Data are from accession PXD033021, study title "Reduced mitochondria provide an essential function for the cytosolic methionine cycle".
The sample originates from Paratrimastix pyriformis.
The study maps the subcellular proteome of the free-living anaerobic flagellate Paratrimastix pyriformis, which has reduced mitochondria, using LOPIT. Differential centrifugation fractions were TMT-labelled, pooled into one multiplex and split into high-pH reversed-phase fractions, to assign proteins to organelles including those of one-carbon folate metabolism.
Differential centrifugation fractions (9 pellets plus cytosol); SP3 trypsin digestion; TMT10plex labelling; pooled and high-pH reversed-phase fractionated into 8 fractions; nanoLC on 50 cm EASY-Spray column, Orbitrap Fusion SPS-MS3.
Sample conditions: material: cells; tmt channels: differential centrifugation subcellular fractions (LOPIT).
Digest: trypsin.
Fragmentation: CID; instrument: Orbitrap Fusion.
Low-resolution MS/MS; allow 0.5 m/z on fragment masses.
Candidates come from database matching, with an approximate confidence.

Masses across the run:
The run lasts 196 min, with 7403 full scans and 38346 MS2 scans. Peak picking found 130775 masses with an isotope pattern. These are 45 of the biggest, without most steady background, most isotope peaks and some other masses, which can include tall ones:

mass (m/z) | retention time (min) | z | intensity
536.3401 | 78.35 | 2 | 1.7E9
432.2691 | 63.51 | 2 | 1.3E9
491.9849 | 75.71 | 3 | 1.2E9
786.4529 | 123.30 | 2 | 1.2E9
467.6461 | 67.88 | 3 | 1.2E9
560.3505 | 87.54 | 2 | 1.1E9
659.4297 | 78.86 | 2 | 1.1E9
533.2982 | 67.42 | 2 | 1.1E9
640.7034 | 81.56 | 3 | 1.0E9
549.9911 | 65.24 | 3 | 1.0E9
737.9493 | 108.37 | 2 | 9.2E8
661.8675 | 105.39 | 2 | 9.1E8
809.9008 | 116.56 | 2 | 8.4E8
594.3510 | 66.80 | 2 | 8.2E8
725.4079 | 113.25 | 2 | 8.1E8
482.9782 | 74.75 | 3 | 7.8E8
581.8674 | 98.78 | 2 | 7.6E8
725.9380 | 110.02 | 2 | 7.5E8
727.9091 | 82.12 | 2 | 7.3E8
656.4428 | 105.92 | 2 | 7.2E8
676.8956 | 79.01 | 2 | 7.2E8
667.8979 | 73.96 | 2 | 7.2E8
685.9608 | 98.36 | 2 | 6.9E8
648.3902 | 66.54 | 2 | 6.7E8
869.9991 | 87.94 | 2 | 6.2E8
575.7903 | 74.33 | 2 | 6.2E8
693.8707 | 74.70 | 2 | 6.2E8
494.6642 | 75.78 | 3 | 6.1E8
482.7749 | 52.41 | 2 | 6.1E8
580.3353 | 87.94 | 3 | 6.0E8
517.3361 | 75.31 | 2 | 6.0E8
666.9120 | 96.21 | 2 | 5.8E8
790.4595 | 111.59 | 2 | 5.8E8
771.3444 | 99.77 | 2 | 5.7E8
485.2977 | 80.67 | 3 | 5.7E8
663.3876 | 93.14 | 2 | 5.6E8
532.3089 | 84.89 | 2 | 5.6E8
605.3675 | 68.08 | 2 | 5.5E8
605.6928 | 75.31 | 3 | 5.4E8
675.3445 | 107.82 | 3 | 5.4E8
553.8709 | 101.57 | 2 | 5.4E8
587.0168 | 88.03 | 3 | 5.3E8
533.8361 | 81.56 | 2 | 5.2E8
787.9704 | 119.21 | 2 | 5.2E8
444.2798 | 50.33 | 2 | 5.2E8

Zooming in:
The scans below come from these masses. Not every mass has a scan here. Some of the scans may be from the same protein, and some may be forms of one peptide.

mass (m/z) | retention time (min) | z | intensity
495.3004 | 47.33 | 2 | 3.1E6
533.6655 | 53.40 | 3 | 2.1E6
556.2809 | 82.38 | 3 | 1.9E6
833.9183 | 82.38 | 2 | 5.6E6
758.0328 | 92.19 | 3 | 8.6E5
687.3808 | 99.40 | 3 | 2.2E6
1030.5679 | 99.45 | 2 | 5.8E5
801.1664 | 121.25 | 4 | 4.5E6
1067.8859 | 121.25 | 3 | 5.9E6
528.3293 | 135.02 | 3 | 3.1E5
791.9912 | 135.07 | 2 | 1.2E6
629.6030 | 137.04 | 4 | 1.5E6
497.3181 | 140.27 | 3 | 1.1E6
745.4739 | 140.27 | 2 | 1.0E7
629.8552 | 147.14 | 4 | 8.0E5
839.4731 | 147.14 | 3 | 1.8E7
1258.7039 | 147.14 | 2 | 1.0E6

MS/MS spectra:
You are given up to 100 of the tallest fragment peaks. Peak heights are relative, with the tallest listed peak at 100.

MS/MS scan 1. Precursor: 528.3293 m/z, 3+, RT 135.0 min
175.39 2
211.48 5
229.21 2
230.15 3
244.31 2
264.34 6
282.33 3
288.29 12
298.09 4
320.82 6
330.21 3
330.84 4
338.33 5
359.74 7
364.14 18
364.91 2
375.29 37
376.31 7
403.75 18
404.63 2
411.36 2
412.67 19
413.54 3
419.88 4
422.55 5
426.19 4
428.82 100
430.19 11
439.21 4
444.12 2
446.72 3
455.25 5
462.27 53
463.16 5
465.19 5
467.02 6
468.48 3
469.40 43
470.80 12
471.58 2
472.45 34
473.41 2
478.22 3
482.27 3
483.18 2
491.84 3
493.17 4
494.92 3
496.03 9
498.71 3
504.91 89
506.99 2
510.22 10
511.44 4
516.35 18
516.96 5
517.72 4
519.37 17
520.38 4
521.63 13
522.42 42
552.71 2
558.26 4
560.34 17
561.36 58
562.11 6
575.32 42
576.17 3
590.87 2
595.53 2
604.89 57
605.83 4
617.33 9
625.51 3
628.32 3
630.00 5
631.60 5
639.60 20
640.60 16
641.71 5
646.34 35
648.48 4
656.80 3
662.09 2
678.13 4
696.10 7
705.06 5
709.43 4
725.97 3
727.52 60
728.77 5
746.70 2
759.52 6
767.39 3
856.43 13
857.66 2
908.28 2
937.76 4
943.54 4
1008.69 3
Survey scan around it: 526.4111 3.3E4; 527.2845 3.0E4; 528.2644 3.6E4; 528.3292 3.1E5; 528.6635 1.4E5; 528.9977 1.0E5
Ranking:
* (tmt)-LSPLSPLALSSLR (very strong)
Fragment matches: y2+ 288.29, b5++ 364.14, y3+ 375.29, y3+ isotope 376.31, b6-H2O++ 403.75, b6++ 412.67, y8++ 428.82, b2+ 430.19, y4+ 462.27, y4+ isotope 463.16, b7++ 469.40, y9++ 472.45, b8-H2O++ 496.03, b8++ 504.91, precursor-H2O+++ 522.42, b9++ 561.36, y5+ 575.32, y5+ isotope 576.17, b10++ 604.89, b11-H2O++ 639.60, y6+ 646.34, b5+ 727.52, y7+ 759.52, y8+ 856.43, y9+ 943.54, b8+ 1008.69

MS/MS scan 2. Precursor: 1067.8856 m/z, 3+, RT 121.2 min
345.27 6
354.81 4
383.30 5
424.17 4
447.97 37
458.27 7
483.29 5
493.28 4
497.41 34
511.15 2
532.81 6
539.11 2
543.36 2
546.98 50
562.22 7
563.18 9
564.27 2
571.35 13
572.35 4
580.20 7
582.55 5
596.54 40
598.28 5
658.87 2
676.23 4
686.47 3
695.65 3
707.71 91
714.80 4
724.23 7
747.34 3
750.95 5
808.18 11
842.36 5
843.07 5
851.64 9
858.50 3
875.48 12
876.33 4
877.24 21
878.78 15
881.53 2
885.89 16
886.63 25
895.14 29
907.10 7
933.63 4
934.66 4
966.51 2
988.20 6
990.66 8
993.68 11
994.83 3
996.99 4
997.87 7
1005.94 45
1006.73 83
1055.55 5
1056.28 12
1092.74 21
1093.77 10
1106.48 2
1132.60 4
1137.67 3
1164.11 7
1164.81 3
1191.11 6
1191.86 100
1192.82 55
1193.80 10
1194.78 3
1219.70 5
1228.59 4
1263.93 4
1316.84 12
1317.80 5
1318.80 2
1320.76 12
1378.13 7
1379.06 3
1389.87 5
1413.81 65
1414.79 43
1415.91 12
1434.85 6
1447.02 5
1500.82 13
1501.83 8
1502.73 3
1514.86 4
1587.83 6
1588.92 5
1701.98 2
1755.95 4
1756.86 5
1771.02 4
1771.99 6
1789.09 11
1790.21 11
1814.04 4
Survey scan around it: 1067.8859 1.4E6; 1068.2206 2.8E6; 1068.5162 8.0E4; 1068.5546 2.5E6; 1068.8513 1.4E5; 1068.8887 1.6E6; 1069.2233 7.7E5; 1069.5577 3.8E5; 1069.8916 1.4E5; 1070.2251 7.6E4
Ranking:
* (tmt)-DLIHGEVVVPTGPASSPPSAADQALDLC(cam)R (very strong)
Fragment matches: b1+ 345.27, b6++ 447.97, b2+ 458.27, b7++ 497.41, b8++ 546.98, y4+ 563.18, y4+ isotope 564.27, b3+ 571.35, b3+ isotope 572.35, b9++ 596.54, y13++ 707.71, y14++ 750.95, b14++ 808.18, b15++ 851.64, y7-NH3+ 858.50, y7+ 875.48, y7+ isotope 876.33, y17++ 878.78, b16++ 895.14, y18++ 907.10, y8+ 990.66, b7+ 993.68, b7+ isotope 994.83, y20++ 1005.94, y21++ 1055.55, b8+ 1092.74, b8+ isotope 1093.77, y10+ 1132.60, b9+ 1191.86, b9+ isotope 1192.82, b24++ 1263.93, y12+ 1316.84, y12+ isotope 1317.80, b11+ 1389.87, y13+ 1413.81, y13+ isotope 1414.79, b12+ 1447.02, y14+ 1500.82, y14+ isotope 1501.83, y15+ 1587.83, y15+ isotope 1588.92, b15+ 1701.98, y17+ 1755.95, b16-H2O+ 1771.02, b16+ 1789.09, b16+ isotope 1790.21

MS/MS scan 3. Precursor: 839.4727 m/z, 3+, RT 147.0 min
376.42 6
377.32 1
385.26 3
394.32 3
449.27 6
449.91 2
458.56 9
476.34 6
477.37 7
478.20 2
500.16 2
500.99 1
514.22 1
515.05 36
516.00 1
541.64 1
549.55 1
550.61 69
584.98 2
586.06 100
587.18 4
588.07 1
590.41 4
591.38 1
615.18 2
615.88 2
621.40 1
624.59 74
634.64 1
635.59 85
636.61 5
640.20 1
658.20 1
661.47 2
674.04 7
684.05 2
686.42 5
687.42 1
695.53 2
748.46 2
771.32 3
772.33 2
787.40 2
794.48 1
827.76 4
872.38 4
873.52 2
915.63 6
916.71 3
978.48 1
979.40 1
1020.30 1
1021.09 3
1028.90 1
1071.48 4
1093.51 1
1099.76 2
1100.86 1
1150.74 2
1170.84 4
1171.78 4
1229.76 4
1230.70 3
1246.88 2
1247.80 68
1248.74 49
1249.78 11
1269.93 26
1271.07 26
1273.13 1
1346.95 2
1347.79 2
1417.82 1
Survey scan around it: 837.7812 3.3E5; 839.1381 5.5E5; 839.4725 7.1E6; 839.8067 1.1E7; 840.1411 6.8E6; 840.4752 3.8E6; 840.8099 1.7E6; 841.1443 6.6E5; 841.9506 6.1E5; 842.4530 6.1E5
Ranking:
* (tmt)-FVPLTQLAAVPGDDDSALTK(tmt) (very strong)
Fragment matches: y1+ 376.42, b6++ or b2-H2O+ 458.56, b2+ 476.34, y2+ 477.37, y2+ isotope 478.20, b7++ 515.05, b8++ 550.61, b9++ 586.06, y3+ 590.41, y3+ isotope 591.38, y10++ 624.59, b10++ 635.59, y11++ 674.04, b4+ 686.42, b4+ isotope 687.42, b14++ 827.76, b6+ 915.63, b6+ isotope 916.71, b9+ 1170.84, y10-H2O+ 1229.76, y10+ 1247.80, y10+ isotope 1248.74, b10+ 1269.93, b10+ isotope 1271.07

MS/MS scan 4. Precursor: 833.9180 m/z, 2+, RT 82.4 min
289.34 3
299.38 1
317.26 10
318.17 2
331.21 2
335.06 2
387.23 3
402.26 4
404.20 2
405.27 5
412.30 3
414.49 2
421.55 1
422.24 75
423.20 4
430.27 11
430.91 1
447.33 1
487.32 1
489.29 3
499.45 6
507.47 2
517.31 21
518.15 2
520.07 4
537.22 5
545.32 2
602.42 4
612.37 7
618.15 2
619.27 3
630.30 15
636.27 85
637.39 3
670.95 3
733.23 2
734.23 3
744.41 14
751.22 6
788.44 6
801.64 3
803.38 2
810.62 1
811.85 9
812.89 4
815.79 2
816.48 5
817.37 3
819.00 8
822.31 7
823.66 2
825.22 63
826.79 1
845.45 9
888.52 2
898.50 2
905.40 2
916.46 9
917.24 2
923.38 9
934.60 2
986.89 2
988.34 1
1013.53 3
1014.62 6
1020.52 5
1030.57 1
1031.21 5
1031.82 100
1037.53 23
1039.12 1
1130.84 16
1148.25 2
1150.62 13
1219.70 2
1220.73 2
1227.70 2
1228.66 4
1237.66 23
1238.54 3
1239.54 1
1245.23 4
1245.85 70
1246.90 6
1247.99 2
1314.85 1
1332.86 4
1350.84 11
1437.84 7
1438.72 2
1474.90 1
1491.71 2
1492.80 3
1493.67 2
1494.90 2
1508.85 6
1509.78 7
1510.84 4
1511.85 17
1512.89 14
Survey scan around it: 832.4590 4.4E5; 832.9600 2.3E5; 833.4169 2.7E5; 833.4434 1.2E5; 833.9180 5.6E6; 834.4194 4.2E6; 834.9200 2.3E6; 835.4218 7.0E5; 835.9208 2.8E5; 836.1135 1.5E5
Ranking:
* (tmt)-SLSINTADVDSC(cam)R (very strong)
Fragment matches: a1+ 289.34, b1+ 317.26, a2+ 402.26, y3-NH3+ 405.27, b2-H2O+ 412.30, y3+ 422.24, y3+ isotope 423.20, b2+ 430.27, a3+ 489.29, b3-H2O+ 499.45, b3+ 517.31, b3+ isotope 518.15, y4+ 537.22, a4+ 602.42, b4-H2O+ 612.37, b4+ 630.30, y5+ 636.27, y5+ isotope 637.39, b5+ 744.41, y6+ 751.22, y7+ 822.31, precursor-H2O++ 825.22, b6+ 845.45, b7-H2O+ 898.50, b7+ 916.46, y8+ 923.38, b8-H2O+ 1013.53, b8-NH3+ 1014.62, y9-NH3+ 1020.52, b8+ 1031.82, y9+ 1037.53, b9+ 1130.84, y10+ 1150.62, y11-H2O+ 1219.70, b10-H2O+ 1227.70, b10-NH3+ 1228.66, y11+ 1237.66, y11+ isotope 1238.54, b10+ 1245.85, b10+ isotope 1246.90, y12+ 1350.84, b12+ 1492.80, b12+ isotope 1493.67

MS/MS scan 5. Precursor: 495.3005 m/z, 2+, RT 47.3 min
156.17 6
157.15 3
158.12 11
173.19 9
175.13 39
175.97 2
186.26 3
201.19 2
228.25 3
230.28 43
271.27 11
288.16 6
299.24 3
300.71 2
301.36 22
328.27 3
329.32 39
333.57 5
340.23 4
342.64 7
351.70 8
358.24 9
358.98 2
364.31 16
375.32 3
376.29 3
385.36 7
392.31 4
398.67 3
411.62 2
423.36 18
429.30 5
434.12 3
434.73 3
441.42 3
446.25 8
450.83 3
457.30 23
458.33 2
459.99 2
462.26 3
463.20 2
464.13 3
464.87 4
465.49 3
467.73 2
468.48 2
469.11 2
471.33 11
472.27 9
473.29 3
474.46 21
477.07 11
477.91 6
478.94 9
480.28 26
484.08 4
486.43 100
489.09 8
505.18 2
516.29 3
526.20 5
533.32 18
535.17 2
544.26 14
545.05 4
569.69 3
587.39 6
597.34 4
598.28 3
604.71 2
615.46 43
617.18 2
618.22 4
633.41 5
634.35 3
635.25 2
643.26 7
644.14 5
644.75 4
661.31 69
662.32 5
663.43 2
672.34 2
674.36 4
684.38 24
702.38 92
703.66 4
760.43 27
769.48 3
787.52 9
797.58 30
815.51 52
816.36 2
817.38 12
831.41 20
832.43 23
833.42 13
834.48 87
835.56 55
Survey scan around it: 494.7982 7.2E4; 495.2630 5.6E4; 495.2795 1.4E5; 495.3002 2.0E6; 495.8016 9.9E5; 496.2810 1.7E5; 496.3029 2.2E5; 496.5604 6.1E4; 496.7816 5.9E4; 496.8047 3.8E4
Ranking:
* (tmt)-VQSASLR (strong)
Fragment matches: y1-NH3+ 158.12, y1+ 175.13, y2-NH3+ 271.27, y2+ 288.16, a1+ 301.36, b1+ 329.32, y3-NH3+ 358.24, y3+ 375.32, y4+ 446.25, b2+ 457.30, b2+ isotope 458.33, precursor-H2O++ 486.43, y5+ 533.32, b3+ 544.26, b4-H2O+ 597.34, b4+ 615.46, y6+ 661.31, y6+ isotope 662.32, b5-H2O+ 684.38, b5+ 702.38, a6+ 787.52, b6+ 815.51, b6+ isotope 816.36

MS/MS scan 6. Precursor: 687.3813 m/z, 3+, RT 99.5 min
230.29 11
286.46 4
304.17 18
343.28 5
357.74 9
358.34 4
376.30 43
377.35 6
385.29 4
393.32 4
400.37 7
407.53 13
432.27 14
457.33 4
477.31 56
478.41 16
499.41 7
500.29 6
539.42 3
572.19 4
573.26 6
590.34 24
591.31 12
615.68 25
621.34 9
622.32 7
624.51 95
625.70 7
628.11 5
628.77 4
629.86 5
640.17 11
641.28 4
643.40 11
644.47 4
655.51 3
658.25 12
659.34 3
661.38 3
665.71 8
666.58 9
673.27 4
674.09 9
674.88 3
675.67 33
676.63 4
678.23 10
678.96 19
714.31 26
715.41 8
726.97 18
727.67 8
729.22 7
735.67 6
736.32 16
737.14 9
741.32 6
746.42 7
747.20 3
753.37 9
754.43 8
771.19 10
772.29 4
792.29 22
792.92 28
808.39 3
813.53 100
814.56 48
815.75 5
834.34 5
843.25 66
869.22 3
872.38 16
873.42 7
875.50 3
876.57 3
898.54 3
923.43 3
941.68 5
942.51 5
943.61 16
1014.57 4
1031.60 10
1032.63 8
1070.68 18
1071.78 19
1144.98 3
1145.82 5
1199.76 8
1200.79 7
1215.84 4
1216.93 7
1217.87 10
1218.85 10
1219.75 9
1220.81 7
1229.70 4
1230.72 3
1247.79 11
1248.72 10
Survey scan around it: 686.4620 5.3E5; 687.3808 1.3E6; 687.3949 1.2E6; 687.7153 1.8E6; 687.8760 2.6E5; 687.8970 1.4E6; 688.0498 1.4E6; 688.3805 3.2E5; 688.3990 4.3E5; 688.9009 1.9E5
Compared with scan 3, this peptide measures about 456.27 Da lighter. Recurring here: that scan's y1+, y2+, y10++ and y11++. Shifted by that mass, divided by the ion's charge: that scan's b9+ to 714.31 (b5+ here), b9++ to 357.74 (b5++ here), b10+ to 813.53 (b6+ here).
Ranking:
* (tmt)-TQLAAVPGDDDSALTK(tmt) (very strong)
Fragment matches: b2++ or y2-H2O++ 230.29, b5++ 357.74, y1+ 376.30, y1+ isotope 377.35, y6++ 432.27, y2+ 477.31, y2+ isotope 478.41, y3+ or b10-H2O++ 590.34, y10++ 624.51, b4+ 643.40, y4+ 661.38, y11++ 674.09, b5+ 714.31, b5+ isotope 715.41, b13-H2O++ 726.97, b14++ or y14-H2O++ 792.29, b6+ 813.53, b6+ isotope 814.56, b15++ 843.25

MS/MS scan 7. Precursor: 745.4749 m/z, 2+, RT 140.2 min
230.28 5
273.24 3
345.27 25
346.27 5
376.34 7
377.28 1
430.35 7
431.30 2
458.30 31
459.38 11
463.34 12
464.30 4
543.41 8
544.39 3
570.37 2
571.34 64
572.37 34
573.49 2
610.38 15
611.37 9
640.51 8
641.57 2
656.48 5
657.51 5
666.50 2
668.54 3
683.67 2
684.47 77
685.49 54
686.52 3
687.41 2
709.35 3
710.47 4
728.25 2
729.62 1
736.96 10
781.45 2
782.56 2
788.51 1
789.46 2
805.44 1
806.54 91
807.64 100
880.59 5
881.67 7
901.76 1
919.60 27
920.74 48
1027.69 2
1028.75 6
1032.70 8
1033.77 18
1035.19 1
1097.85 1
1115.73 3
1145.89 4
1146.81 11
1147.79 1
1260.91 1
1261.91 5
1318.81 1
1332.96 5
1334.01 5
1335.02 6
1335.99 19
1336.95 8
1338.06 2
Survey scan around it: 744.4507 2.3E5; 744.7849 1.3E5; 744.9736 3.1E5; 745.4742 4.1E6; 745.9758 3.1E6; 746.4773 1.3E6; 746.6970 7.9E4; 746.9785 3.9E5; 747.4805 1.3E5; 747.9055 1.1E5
Ranking:
* (tmt)-DLILPVFSK(tmt) (very strong)
Fragment matches: b1+ 345.27, y1+ 376.34, y1+ isotope 377.28, a2+ 430.35, b2+ 458.30, b2+ isotope 459.38, y2+ 463.34, y2+ isotope 464.30, a3+ 543.41, b3+ 571.34, y3+ 610.38, a4+ 656.48, b4-H2O+ 666.50, b4+ 684.47, y4+ 709.35, y5-H2O+ 788.51, y5+ 806.54, b6+ 880.59, y6+ 919.60, b7+ 1027.69, y7+ 1032.70, y8+ 1145.89

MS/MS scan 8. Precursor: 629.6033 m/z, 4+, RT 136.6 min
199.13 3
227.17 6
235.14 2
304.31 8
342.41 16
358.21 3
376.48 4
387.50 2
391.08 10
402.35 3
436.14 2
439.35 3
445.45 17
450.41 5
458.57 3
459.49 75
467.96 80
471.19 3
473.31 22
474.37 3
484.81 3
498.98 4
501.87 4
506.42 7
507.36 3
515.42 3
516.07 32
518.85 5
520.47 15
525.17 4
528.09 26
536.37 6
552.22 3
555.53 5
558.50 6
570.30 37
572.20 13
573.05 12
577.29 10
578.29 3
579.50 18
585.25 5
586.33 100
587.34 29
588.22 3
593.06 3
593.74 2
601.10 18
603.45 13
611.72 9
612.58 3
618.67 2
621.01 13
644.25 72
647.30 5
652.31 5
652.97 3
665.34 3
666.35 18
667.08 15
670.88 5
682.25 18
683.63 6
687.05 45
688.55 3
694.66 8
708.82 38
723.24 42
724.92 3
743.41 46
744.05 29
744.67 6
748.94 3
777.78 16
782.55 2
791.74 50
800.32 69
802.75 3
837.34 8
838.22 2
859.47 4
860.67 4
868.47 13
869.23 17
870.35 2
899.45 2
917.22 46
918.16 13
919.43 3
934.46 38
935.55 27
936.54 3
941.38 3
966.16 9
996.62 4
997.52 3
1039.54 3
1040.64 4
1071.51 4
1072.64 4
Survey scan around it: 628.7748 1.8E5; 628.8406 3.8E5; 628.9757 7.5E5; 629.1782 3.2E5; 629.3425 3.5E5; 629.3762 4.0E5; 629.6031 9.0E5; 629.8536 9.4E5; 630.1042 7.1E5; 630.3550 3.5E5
Ranking:
* (tmt)-ATALPPHILGMLHPEMAAFLR (very strong)
Fragment matches: b5++ 342.41, b2+ 402.35, b7++ 459.49, y8++ 467.96, b3+ 473.31, b3+ isotope 474.37, b8++ 516.07, b9++ 572.20, y5+ 577.29, y5+ isotope 578.29, y15+++ 579.50, b4+ 586.33, b4+ isotope 587.34, b10++ 601.10, b15+++ 603.45, y16+++ 611.72, y17+++ 644.25, b11++ 666.35, y12++ 687.05, b12++ 723.24, y13++ 743.41, b13++ 791.74, y14++ 800.32, y7+ 837.34, y7+ isotope 838.22, y15++ 868.47, y16++ 917.22, y8+ 934.46, y8+ isotope 935.55, y9+ 1071.51, y9+ isotope 1072.64

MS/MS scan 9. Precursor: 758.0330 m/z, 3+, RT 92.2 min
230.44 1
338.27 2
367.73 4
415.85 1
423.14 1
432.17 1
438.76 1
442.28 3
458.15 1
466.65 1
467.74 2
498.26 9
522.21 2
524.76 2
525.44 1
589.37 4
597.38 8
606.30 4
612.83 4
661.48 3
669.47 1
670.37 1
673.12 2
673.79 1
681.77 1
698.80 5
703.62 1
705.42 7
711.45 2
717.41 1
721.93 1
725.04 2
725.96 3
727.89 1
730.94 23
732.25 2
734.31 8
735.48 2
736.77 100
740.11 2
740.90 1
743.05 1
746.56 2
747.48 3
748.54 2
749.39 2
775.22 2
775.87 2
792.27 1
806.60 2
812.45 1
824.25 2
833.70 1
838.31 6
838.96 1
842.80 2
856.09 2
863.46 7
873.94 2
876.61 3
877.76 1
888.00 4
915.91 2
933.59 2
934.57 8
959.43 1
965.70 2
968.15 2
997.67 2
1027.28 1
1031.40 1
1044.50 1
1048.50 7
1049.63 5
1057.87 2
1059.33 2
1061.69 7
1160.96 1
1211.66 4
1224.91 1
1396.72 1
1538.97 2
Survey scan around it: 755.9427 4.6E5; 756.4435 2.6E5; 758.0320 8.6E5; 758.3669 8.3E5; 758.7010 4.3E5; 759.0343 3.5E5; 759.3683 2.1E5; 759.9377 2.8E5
Ranking:
* (tmt)-LVM(ox)WTGQYNAEHVC(cam)YR (very strong)
Fragment matches: y5++ 367.73, b2+ 442.28, y3+ 498.26, y8++ 524.76, b3+ 589.37, y4+ 597.38, y9++ 606.30, b8++ 612.83, y11++ 698.80, b10++ 705.42, y5+ 734.31, y5+ isotope 735.48, a4+ 747.48, y6+ 863.46, b5+ 876.61, b5+ isotope 877.76, b13++ 888.00, y7+ 934.57, b14++ 968.15, y8+ 1048.50, b7+ 1061.69, y9+ 1211.66

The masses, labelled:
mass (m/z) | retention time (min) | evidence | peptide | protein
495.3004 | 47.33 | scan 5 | (tmt)-VQSASLR | HECT E3 ubiquitin ligase (A0ABQ8U8Q8)
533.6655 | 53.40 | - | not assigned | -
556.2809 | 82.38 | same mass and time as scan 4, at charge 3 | (tmt)-SLSINTADVDSC(cam)R | HECT E3 ubiquitin ligase (A0ABQ8U8Q8)
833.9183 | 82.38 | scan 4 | (tmt)-SLSINTADVDSC(cam)R | HECT E3 ubiquitin ligase (A0ABQ8U8Q8)
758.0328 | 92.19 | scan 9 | (tmt)-LVM(ox)WTGQYNAEHVC(cam)YR | HECT E3 ubiquitin ligase (A0ABQ8U8Q8)
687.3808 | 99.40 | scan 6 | (tmt)-TQLAAVPGDDDSALTK(tmt) | HECT E3 ubiquitin ligase (A0ABQ8U8Q8)
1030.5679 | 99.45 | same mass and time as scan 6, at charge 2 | (tmt)-TQLAAVPGDDDSALTK(tmt) | HECT E3 ubiquitin ligase (A0ABQ8U8Q8)
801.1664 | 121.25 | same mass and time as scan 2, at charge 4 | (tmt)-DLIHGEVVVPTGPASSPPSAADQALDLC(cam)R | HECT E3 ubiquitin ligase (A0ABQ8U8Q8)
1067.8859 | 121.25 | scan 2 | (tmt)-DLIHGEVVVPTGPASSPPSAADQALDLC(cam)R | HECT E3 ubiquitin ligase (A0ABQ8U8Q8)
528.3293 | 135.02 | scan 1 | (tmt)-LSPLSPLALSSLR | HECT E3 ubiquitin ligase (A0ABQ8U8Q8)
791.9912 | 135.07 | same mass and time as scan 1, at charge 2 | (tmt)-LSPLSPLALSSLR | HECT E3 ubiquitin ligase (A0ABQ8U8Q8)
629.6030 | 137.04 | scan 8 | (tmt)-ATALPPHILGMLHPEMAAFLR | HECT E3 ubiquitin ligase (A0ABQ8U8Q8)
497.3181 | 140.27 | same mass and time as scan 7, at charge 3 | (tmt)-DLILPVFSK(tmt) | HECT E3 ubiquitin ligase (A0ABQ8U8Q8)
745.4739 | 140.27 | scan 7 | (tmt)-DLILPVFSK(tmt) | HECT E3 ubiquitin ligase (A0ABQ8U8Q8)
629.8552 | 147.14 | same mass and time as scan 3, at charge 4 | (tmt)-FVPLTQLAAVPGDDDSALTK(tmt) | HECT E3 ubiquitin ligase (A0ABQ8U8Q8)
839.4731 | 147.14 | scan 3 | (tmt)-FVPLTQLAAVPGDDDSALTK(tmt) | HECT E3 ubiquitin ligase (A0ABQ8U8Q8)
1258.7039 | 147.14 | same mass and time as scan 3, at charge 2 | (tmt)-FVPLTQLAAVPGDDDSALTK(tmt) | HECT E3 ubiquitin ligase (A0ABQ8U8Q8)

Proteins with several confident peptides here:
- Scans 1, 2, 3, 4, 5, 6, 7, 8 and 9: 9 peptides of HECT E3 ubiquitin ligase (PAPYR_11101, A0ABQ8U8Q8). These scans cover residues 1870-1898, 1966-1978, 2103-2123, 2233-2252, 2341-2347, 2485-2500, 2589-2601 and 2672-2680 of its 3582 residues.